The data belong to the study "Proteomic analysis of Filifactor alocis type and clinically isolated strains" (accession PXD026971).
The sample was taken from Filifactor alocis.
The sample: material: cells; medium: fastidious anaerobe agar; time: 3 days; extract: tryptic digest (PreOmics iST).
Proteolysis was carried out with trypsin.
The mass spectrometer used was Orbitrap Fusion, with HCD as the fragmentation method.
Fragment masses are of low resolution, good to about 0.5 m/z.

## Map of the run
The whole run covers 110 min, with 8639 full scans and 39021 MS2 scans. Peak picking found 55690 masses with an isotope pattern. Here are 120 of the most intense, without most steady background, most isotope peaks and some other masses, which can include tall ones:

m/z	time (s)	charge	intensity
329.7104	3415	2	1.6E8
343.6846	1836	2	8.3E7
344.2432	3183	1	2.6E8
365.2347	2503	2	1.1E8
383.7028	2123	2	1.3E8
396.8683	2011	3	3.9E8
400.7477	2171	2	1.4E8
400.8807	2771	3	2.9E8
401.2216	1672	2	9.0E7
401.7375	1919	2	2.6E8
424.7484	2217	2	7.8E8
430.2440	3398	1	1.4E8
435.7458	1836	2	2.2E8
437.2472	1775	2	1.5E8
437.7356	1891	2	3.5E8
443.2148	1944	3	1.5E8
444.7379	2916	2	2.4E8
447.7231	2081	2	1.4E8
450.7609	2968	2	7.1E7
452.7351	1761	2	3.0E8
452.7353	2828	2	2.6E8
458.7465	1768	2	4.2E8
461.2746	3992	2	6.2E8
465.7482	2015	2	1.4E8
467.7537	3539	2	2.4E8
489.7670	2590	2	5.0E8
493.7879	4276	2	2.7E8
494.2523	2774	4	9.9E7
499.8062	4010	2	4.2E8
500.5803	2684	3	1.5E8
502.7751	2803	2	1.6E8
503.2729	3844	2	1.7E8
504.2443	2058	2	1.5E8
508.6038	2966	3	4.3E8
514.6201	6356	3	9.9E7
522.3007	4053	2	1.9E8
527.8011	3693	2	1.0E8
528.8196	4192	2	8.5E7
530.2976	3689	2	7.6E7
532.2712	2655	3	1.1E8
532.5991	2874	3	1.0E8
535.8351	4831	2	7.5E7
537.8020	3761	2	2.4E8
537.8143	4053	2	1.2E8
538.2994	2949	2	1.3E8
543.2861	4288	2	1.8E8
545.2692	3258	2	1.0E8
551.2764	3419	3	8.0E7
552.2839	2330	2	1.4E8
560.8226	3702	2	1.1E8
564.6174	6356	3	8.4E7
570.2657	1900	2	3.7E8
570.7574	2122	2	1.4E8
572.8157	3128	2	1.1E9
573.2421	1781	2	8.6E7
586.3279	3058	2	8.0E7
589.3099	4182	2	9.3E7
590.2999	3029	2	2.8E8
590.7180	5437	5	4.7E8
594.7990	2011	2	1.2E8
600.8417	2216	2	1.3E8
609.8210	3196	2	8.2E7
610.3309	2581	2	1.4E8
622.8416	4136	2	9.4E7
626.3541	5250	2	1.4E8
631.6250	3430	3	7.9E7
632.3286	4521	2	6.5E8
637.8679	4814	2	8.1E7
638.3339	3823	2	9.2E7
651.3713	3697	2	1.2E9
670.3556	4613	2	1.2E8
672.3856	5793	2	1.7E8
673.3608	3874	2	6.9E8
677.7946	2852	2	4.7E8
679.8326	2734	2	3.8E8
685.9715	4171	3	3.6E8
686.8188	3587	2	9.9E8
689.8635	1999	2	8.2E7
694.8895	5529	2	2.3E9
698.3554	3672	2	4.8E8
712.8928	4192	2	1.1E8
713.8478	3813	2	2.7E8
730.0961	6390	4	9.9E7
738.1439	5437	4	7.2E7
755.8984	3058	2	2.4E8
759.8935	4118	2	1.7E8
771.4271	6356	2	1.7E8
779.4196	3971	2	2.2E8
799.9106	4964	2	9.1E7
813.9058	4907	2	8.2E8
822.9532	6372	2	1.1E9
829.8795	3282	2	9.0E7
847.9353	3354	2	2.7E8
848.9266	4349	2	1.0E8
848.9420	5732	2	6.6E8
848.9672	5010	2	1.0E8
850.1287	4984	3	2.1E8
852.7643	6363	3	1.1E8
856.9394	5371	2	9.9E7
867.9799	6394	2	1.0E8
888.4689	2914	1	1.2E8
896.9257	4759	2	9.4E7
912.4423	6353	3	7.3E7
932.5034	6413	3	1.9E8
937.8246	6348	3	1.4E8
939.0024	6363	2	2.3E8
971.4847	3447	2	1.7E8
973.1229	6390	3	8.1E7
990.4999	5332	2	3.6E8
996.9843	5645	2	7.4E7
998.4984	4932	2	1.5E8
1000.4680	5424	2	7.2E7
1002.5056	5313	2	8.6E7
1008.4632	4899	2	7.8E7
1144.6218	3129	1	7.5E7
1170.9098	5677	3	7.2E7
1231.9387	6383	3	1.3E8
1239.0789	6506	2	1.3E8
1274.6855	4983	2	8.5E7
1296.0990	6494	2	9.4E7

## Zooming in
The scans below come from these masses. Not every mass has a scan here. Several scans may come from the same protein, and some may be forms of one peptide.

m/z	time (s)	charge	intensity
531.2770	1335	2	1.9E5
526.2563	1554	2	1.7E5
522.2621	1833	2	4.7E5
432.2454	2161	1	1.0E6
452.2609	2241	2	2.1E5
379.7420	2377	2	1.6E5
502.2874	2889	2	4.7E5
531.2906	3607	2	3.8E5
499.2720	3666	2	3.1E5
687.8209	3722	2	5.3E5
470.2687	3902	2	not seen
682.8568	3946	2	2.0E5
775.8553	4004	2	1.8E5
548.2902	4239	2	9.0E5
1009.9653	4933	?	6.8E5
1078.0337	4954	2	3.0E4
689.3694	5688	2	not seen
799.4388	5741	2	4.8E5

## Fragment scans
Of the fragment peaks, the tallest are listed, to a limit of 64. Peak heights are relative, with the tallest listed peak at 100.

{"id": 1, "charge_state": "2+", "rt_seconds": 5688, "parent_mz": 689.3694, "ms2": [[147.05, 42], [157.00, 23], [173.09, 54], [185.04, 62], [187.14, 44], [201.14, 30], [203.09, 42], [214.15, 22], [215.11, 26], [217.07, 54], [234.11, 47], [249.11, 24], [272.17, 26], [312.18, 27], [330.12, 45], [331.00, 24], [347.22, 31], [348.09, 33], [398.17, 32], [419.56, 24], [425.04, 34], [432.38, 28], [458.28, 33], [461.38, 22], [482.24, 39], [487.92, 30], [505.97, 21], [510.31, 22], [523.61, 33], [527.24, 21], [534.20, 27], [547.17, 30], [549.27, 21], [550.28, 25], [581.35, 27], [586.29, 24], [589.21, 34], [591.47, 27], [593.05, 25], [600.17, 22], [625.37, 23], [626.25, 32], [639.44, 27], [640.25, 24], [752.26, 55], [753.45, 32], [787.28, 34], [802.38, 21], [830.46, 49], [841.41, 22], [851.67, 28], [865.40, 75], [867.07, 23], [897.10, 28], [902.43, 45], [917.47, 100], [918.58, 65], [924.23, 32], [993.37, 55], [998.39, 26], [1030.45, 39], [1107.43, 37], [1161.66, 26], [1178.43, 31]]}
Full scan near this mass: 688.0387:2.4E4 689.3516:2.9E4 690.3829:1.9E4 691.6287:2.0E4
Peaks accounted for:
147.05	y1
217.07	b2
330.12	b3-H2O or y3-NH3
347.22	y3
348.09	b3
581.35	y10^2
589.21	y5
830.46	y7
902.43	b8
917.47	y8
918.58	y8+i
1030.45	y9
1161.66	y10
Putative peptide: DTMLSQIIETVK (prob. 99%)
Protein: P-type Cu(+) transporter (HMPREF0389_01689, E8RK89)

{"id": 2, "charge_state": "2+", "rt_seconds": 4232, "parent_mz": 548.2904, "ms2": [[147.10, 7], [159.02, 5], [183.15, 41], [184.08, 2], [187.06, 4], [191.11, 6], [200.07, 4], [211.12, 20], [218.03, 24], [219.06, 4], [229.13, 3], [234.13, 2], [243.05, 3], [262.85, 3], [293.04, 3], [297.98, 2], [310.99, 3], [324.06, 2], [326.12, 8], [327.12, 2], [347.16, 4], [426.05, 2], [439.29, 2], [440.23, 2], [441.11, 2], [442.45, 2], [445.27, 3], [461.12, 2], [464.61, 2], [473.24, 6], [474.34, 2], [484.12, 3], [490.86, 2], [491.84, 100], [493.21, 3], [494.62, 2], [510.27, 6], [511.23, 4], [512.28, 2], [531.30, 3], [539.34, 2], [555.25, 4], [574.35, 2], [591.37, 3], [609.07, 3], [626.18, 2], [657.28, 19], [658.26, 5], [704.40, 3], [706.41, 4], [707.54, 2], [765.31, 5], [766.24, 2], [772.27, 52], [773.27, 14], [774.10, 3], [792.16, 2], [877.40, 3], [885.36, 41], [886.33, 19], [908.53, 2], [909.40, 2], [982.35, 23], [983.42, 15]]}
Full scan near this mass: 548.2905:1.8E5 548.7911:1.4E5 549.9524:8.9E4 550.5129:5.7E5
Peaks accounted for:
147.10	y1
183.15	a2
200.07	y2-H2O
211.12	b2
218.03	y2
347.16	y3
491.84	y8^2
493.21	y4-NH3
510.27	y4
657.28	y5
658.26	y5+i
772.27	y6
773.27	y6+i
885.36	y7
886.33	y7+i
982.35	y8
983.42	y8+i
Putative peptide: LPLDFYEAK (prob. 99%)
Protein: Transglycosylase SLT domain protein (HMPREF0389_01513, D6GTS4)

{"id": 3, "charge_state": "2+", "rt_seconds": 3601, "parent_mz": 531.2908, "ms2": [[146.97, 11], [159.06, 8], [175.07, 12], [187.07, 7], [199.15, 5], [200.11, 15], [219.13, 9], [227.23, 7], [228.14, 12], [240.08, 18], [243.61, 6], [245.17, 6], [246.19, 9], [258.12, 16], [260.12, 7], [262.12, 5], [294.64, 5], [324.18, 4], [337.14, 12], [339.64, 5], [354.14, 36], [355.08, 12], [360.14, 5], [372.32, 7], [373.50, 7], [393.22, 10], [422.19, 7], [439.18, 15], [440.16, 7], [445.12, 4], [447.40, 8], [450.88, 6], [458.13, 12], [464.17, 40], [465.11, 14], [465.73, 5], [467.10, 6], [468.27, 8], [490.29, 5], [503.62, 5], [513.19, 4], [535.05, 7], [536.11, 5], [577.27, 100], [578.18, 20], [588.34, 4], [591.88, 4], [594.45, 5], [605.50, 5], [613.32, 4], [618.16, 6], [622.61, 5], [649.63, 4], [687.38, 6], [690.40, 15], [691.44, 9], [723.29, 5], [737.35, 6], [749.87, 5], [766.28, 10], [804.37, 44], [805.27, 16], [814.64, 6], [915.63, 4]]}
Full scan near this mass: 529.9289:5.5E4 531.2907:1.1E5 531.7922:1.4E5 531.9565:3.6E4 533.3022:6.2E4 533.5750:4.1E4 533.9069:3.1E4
Peaks accounted for:
175.07	y1
228.14	y2-H2O
240.08	b2-H2O
246.19	y2
258.12	b2
354.14	b3-H2O
393.22	y3
464.17	y4
465.11	y4+i
468.27	b4-NH3
577.27	y5
578.18	y5+i
690.40	y6
804.37	y7
805.27	y7+i
Putative peptide: EQNIIAFAR (prob. 99%)
Protein: Transglycosylase SLT domain protein (HMPREF0389_01513, D6GTS4)

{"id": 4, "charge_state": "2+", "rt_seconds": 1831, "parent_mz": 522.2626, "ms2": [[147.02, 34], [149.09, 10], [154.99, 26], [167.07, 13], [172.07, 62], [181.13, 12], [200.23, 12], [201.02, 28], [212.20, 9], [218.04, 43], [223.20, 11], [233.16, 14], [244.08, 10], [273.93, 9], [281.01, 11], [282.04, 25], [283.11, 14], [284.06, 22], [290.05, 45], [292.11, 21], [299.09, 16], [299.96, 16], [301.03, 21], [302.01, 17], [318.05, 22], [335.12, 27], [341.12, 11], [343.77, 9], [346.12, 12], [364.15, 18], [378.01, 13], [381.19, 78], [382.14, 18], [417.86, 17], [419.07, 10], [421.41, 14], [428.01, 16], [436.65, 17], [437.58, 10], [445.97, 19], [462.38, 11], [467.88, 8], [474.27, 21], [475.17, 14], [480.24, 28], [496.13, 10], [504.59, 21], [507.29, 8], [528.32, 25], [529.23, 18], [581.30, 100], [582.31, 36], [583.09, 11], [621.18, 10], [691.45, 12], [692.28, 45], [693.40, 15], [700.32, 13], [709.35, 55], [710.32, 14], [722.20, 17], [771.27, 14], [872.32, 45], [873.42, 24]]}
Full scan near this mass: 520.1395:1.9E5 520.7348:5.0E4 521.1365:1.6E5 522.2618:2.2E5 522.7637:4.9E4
Peaks accounted for:
147.02	y1
154.99	b2-NH3
172.07	b2
218.04	y2
318.05	b3-NH3
335.12	b3
364.15	y3-NH3
381.19	y3
382.14	y3+i
436.65	y7^2
480.24	y4
581.30	y5
582.31	y5+i
692.28	y6-NH3
693.40	y6-NH3+i
709.35	y6
710.32	y6+i
872.32	y7
873.42	y7+i
Putative peptide: GNYQTVYAK (prob. 99%)
Protein: Transglycosylase SLT domain protein (HMPREF0389_01513, D6GTS4)

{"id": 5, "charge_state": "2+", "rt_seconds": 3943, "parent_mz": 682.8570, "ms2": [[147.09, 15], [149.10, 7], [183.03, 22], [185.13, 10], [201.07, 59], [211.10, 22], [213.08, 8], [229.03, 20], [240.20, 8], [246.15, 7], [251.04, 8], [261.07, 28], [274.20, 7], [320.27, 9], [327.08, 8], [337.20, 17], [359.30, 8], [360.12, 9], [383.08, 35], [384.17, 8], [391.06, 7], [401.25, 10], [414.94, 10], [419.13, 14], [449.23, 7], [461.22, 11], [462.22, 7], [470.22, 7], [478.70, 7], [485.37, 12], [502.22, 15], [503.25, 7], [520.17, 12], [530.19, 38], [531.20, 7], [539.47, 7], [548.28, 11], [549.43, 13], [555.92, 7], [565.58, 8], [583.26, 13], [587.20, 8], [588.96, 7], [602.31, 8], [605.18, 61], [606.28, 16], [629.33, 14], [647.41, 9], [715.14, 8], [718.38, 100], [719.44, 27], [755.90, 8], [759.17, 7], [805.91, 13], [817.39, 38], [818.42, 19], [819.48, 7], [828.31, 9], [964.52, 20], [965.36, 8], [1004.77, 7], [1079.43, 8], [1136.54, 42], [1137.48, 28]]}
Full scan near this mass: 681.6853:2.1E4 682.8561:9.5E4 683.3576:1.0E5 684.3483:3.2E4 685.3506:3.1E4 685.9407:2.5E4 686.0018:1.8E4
Peaks accounted for:
147.09	y1
201.07	a2
211.10	b2-H2O
229.03	b2
261.07	y2
360.12	y3
383.08	b4-H2O
384.17	b4-H2O+i
401.25	b4
461.22	y4
520.17	a5
530.19	b5-H2O
548.28	y5 or b5
587.20	y6-H2O
605.18	y6
606.28	y6+i
629.33	b6-H2O
718.38	y7
719.44	y7+i
817.39	y8
818.42	y8+i
964.52	y9
965.36	y9+i
1079.43	y10
1136.54	y11
1137.48	y11+i
Putative peptide: EVGDFVIGSTVNK (prob. 99%)
Protein: P-type Cu(+) transporter (HMPREF0389_01689, E8RK89)

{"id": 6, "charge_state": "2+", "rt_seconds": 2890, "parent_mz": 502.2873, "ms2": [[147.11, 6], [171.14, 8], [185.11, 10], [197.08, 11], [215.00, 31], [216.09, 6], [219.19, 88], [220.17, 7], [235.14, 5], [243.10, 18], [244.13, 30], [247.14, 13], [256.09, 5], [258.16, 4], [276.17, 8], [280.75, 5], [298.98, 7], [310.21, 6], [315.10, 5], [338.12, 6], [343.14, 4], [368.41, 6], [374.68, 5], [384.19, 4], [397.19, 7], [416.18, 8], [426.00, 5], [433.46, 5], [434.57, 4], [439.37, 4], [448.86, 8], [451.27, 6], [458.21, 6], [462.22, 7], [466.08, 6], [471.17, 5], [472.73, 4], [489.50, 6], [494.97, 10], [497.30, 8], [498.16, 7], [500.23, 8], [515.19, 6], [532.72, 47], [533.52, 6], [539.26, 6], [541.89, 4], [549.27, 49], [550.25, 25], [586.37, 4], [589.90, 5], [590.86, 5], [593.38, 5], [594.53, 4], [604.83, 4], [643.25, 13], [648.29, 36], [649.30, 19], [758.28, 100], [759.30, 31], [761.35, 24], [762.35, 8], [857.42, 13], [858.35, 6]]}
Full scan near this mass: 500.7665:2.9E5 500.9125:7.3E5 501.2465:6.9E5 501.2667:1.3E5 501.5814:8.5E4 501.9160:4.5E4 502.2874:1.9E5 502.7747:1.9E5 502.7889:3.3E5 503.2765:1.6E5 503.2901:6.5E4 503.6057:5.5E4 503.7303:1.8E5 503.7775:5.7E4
Peaks accounted for:
147.11	y1
215.00	a2
243.10	b2
258.16	y2-H2O
276.17	y2
338.12	b3-H2O
462.22	y4
549.27	y5
648.29	y6
649.30	y6+i
761.35	y7
762.35	y7+i
857.42	b8
858.35	b8+i
Putative peptide: ELIVSSVEK (prob. 90%)
Protein: Transglycosylase SLT domain protein (HMPREF0389_01513, D6GTS4)

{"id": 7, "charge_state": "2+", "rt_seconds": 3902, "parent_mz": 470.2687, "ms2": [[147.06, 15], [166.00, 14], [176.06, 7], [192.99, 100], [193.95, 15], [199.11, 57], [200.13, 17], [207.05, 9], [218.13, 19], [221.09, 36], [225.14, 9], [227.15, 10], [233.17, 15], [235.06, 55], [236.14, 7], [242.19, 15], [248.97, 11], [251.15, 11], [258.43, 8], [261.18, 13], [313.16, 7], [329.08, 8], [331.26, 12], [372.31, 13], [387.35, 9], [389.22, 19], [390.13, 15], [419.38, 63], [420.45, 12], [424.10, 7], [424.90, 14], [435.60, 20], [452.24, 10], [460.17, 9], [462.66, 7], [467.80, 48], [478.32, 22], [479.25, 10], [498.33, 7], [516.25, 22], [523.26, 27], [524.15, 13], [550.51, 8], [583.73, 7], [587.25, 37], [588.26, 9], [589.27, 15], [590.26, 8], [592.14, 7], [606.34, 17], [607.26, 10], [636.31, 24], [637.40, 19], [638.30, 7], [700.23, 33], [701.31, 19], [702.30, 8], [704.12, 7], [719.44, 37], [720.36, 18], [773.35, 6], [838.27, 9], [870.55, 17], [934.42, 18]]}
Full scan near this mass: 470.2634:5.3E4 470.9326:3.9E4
Peaks accounted for:
147.06	y1
192.99	a2
218.13	y2
221.09	b2
313.16	y3-H2O
331.26	y3
478.32	y4
592.14	b5-NH3
606.34	y5
719.44	y6
720.36	y6+i
Putative peptide: GYLQFIAK (prob. 95%)
Protein: Transglycosylase SLT domain protein (HMPREF0389_01513, D6GTS4)

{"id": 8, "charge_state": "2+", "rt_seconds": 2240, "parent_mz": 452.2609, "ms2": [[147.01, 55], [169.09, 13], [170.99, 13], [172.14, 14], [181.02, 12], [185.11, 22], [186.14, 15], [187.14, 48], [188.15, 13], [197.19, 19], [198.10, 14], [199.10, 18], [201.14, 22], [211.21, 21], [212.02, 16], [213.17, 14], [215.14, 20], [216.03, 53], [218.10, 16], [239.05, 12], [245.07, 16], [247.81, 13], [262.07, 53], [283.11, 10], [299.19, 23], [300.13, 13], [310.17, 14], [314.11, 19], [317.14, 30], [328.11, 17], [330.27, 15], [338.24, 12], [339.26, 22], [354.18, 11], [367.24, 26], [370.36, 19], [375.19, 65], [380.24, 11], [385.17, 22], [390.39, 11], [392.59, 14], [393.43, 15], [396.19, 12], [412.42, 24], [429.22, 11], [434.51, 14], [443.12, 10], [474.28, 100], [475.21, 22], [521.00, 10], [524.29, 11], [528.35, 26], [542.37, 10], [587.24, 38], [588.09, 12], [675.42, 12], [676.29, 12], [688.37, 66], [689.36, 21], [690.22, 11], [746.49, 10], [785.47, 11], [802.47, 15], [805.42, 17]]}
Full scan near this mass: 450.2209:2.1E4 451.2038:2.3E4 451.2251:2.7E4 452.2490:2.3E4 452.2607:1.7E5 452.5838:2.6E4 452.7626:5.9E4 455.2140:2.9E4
Peaks accounted for:
147.01	y1
199.10	b2-NH3
216.03	b2
245.07	y2-NH3
262.07	y2
317.14	b3
375.19	y3
443.12	parent-H2O^2
474.28	y4
475.21	y4+i
587.24	y5
588.09	y5+i
688.37	y6
689.36	y6+i
802.47	y7
Putative peptide: TNTIVLDK (prob. 99%)
Protein: P-type Cu(+) transporter (HMPREF0389_01689, E8RK89)

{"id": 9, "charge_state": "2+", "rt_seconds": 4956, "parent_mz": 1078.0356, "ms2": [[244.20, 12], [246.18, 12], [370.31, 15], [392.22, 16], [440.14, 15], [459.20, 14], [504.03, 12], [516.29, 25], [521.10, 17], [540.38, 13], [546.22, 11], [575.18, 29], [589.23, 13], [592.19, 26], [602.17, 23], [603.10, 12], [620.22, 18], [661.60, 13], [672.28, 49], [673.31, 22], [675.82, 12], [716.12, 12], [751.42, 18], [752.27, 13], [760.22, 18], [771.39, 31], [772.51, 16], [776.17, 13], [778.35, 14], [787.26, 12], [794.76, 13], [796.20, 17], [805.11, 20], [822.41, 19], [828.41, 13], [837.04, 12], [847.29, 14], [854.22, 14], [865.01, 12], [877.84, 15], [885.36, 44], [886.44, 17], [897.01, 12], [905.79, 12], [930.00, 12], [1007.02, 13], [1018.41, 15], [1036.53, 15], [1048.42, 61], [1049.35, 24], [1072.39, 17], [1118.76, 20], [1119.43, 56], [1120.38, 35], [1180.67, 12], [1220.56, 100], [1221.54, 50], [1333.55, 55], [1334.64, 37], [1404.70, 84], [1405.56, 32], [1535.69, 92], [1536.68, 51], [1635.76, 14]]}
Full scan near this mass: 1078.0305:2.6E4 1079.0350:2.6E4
Peaks accounted for:
246.18	y2
392.22	b4
459.20	y4
504.03	b5-NH3
516.29	y5
521.10	b5
592.19	a6
602.17	b6-H2O
620.22	b6
672.28	y7
673.31	y7+i
771.39	y8
772.51	y8+i
822.41	b8
885.36	y9
886.44	y9+i
1018.41	b10-H2O
1036.53	b10
1048.42	y10
1049.35	y10+i
1119.43	y11
1120.38	y11+i
1220.56	y12
1221.54	y12+i
1333.55	y13
1334.64	y13+i
1404.70	y14
1405.56	y14+i
1535.69	y15
1536.68	y15+i
Putative peptide: YGGNEVMALTAYNVGVGNVAR (prob. 99%)
Protein: Transglycosylase SLT domain protein (HMPREF0389_01513, D6GTS4)

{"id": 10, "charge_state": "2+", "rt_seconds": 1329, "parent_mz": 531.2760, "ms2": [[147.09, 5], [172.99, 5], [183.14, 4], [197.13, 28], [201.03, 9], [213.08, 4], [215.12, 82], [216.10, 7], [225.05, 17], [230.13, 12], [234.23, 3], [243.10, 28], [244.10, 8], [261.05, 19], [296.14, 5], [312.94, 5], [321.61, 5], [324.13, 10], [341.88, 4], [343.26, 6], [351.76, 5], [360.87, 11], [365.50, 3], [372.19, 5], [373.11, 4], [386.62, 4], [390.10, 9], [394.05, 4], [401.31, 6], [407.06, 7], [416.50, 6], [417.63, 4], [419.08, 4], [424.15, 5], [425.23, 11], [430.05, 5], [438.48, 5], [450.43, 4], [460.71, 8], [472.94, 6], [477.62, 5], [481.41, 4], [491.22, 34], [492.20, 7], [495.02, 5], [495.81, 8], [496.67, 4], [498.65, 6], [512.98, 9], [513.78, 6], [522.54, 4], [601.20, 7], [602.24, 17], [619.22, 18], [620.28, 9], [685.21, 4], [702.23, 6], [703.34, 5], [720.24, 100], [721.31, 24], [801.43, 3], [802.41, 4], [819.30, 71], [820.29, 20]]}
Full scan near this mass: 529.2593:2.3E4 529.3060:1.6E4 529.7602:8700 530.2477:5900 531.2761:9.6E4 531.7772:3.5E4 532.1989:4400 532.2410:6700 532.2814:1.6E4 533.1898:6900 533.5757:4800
Peaks accounted for:
147.09	y1
215.12	a2
225.05	b2-H2O
243.10	b2 or y2-H2O
261.05	y2
324.13	b3-H2O
360.87	y6^2
372.19	y3-H2O
390.10	y3
425.23	b4-H2O
491.22	y4
492.20	y4+i
601.20	y5-H2O
602.24	y5-NH3
619.22	y5
620.28	y5+i
702.23	y6-H2O
720.24	y6
721.31	y6+i
802.41	y7-NH3
819.30	y7
820.29	y7+i
Putative peptide: EIVTQTENK (prob. 99%)
Protein: Transglycosylase SLT domain protein (HMPREF0389_01513, D6GTS4)

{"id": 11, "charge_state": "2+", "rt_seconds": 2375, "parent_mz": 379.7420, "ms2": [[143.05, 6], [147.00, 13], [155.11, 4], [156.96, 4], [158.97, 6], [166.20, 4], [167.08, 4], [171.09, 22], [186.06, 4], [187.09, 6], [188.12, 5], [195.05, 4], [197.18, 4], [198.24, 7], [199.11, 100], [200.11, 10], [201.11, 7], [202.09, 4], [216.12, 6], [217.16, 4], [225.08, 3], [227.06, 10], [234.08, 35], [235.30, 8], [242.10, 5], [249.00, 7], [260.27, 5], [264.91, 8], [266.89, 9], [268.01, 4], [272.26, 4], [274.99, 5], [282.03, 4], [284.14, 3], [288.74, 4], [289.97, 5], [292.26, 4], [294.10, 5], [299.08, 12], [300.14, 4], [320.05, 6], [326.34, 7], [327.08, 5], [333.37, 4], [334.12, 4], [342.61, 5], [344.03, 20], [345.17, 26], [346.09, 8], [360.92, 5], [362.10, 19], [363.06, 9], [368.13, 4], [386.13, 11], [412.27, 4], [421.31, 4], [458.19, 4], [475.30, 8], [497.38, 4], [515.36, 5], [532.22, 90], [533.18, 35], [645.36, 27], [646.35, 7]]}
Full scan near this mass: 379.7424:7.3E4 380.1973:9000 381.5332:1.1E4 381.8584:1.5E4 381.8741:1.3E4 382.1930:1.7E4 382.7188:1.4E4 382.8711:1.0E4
Peaks accounted for:
147.00	y1
199.11	a2
227.06	b2
234.08	y2
266.89	y5^2
284.14	b3
344.03	y3-H2O
345.17	y3-NH3
362.10	y3
458.19	y4-NH3
475.30	y4
532.22	y5
533.18	y5+i
645.36	y6
646.35	y6+i
Putative peptide: LIGLQSK (prob. 95%)
Protein: P-type Cu(+) transporter (HMPREF0389_01689, E8RK89)

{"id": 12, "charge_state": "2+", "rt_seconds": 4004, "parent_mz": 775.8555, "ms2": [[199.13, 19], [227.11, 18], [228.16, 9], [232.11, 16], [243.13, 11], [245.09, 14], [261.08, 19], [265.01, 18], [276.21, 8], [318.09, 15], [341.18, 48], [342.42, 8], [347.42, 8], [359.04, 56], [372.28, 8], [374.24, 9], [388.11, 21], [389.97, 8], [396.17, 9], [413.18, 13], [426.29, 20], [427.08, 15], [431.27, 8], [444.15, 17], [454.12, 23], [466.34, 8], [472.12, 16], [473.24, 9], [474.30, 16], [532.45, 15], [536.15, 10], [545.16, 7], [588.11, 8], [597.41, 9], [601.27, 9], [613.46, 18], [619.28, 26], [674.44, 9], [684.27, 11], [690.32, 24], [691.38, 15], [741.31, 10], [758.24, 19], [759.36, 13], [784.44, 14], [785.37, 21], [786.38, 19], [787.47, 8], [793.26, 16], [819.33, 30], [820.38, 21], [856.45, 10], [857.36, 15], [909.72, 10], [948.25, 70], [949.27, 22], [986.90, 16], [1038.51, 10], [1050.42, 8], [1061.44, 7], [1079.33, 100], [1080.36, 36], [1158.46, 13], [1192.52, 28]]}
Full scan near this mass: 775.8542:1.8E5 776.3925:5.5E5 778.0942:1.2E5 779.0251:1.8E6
Peaks accounted for:
243.13	y2-H2O
245.09	b2
261.08	y2
318.09	y3
341.18	b3-H2O
359.04	b3
413.18	y4-H2O
431.27	y4
444.15	a4
454.12	b4-H2O
472.12	b4
601.27	y6-H2O
619.28	y6
690.32	y7
819.33	y8
948.25	y9
949.27	y9+i
1061.44	y10-H2O
1079.33	y10
1080.36	y10+i
1192.52	y11
Putative peptide: EDNIMEEASTLGNK (prob. 99%)
Protein: Transglycosylase SLT domain protein (HMPREF0389_01513, D6GTS4)

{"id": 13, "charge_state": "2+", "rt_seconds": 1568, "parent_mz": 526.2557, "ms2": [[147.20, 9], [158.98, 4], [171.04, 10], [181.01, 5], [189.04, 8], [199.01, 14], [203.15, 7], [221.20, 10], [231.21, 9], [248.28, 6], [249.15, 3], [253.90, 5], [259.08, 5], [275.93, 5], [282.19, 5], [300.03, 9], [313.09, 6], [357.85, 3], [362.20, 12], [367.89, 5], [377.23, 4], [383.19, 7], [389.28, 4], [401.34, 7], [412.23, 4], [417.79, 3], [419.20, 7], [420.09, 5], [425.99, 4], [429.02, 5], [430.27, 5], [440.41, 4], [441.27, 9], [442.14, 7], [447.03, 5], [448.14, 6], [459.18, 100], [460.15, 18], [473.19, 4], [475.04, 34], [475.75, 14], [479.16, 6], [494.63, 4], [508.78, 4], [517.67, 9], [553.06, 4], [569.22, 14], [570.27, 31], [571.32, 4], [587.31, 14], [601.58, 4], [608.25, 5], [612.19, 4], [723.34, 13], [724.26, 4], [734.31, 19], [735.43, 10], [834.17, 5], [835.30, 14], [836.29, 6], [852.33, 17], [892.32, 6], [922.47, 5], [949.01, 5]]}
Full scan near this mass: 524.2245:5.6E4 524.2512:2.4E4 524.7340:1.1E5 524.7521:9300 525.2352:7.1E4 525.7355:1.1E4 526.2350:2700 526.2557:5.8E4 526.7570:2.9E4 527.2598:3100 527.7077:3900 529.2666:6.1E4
Peaks accounted for:
147.20	y1
189.04	a2
199.01	b2-H2O
221.20	y4-H2O^2
300.03	b3-H2O
362.20	y3
441.27	y4-H2O
459.18	y4
460.15	y4+i
569.22	y5-H2O
570.27	y5-NH3
571.32	y5-NH3+i
587.31	y5
734.31	y6
735.43	y6+i
835.30	y7
836.29	y7+i
922.47	y8
Putative peptide: ESTFQPNTK (prob. 99%)
Protein: Transglycosylase SLT domain protein (HMPREF0389_01513, D6GTS4)

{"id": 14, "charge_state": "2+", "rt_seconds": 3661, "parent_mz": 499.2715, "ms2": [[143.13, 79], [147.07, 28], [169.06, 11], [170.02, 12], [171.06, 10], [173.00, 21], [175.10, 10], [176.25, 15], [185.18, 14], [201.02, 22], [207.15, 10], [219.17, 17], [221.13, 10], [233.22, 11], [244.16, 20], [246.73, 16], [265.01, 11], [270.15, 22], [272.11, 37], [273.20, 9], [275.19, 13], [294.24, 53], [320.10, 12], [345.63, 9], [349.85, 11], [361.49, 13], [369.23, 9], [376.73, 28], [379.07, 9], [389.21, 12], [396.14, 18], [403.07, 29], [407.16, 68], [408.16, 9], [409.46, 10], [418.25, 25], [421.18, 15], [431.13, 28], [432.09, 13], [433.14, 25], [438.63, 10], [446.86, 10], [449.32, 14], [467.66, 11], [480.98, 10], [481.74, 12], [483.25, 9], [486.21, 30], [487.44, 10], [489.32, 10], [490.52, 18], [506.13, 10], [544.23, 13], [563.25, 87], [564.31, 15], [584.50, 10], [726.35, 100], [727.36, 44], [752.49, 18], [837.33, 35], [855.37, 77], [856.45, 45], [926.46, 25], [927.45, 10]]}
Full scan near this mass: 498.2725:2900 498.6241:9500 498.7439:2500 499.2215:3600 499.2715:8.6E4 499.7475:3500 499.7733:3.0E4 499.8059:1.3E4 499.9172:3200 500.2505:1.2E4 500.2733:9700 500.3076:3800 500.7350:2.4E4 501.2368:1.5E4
Peaks accounted for:
143.13	b2
147.07	y1
244.16	a3
272.11	b3
294.24	y2
389.21	y3-H2O
407.16	y3
408.16	y3+i
489.32	y4-NH3
490.52	parent-H2O^2
506.13	y4
563.25	y5
564.31	y5+i
726.35	y6
727.36	y6+i
855.37	y7
856.45	y7+i
926.46	y8
927.45	y8+i
Putative peptide: AAEYGVLFK (prob. 99%)
Protein: P-type Cu(+) transporter (HMPREF0389_01689, E8RK89)

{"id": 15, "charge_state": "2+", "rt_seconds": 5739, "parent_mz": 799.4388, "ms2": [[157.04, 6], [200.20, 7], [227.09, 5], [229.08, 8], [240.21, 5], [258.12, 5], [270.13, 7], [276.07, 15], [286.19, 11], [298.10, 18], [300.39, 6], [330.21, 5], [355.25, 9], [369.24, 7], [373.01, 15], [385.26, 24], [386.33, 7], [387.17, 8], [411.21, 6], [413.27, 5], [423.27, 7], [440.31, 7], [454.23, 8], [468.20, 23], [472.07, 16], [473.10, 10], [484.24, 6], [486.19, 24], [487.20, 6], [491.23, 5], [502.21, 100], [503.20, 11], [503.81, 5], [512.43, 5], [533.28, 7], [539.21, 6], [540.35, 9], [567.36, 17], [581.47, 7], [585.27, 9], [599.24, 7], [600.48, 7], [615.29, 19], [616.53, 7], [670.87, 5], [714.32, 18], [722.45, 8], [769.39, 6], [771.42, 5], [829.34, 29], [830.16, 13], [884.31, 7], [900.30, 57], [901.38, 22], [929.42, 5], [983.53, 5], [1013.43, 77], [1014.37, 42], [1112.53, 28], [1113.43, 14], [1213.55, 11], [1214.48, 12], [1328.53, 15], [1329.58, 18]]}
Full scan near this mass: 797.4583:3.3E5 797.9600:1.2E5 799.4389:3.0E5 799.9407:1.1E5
Peaks accounted for:
157.04	b2
258.12	y2-H2O
270.13	b3
276.07	y2
385.26	b4
386.33	b4+i
387.17	y3-H2O
468.20	b5-H2O
484.24	y4-H2O
486.19	b5
487.20	b5+i
502.21	y4
503.20	y4+i
567.36	b6-H2O
585.27	b6
615.29	y5
714.32	y6
769.39	b8
829.34	y7
830.16	y7+i
884.31	b9
900.30	y8
901.38	y8+i
983.53	b10
1013.43	y9
1014.37	y9+i
1112.53	y10
1113.43	y10+i
1213.55	y11
1328.53	y12
Putative peptide: VGIDTVIADVLPEEK (prob. 99%)
Protein: P-type Cu(+) transporter (HMPREF0389_01689, E8RK89)

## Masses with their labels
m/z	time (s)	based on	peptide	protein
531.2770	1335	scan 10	EIVTQTENK	Transglycosylase SLT domain protein (D6GTS4)
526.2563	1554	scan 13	ESTFQPNTK	Transglycosylase SLT domain protein (D6GTS4)
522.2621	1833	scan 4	GNYQTVYAK	Transglycosylase SLT domain protein (D6GTS4)
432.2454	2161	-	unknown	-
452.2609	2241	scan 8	TNTIVLDK	P-type Cu(+) transporter (E8RK89)
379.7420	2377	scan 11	LIGLQSK	P-type Cu(+) transporter (E8RK89)
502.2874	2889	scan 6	ELIVSSVEK	Transglycosylase SLT domain protein (D6GTS4)
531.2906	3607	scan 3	EQNIIAFAR	Transglycosylase SLT domain protein (D6GTS4)
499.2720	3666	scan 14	AAEYGVLFK	P-type Cu(+) transporter (E8RK89)
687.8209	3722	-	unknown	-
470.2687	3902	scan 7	GYLQFIAK	Transglycosylase SLT domain protein (D6GTS4)
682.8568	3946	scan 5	EVGDFVIGSTVNK	P-type Cu(+) transporter (E8RK89)
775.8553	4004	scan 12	EDNIMEEASTLGNK	Transglycosylase SLT domain protein (D6GTS4)
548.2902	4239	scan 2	LPLDFYEAK	Transglycosylase SLT domain protein (D6GTS4)
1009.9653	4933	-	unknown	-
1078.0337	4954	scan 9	YGGNEVMALTAYNVGVGNVAR	Transglycosylase SLT domain protein (D6GTS4)
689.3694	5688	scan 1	DTMLSQIIETVK	P-type Cu(+) transporter (E8RK89)
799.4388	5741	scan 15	VGIDTVIADVLPEEK	P-type Cu(+) transporter (E8RK89)

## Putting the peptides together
- Scans 1, 5, 8, 11, 14 and 15: 6 peptides of P-type Cu(+) transporter (HMPREF0389_01689, E8RK89). These scans cover residues 224-230, 290-302, 316-327, 405-413, 424-431 and 595-609 of its 734 residues.
- Scans 2, 3, 4, 6, 7, 9, 10, 12 and 13: 9 peptides of Transglycosylase SLT domain protein (HMPREF0389_01513, D6GTS4). These scans cover residues 47-69, 82-90, 133-140, 151-159, 178-186, 229-258 and 264-272 of its 273 residues.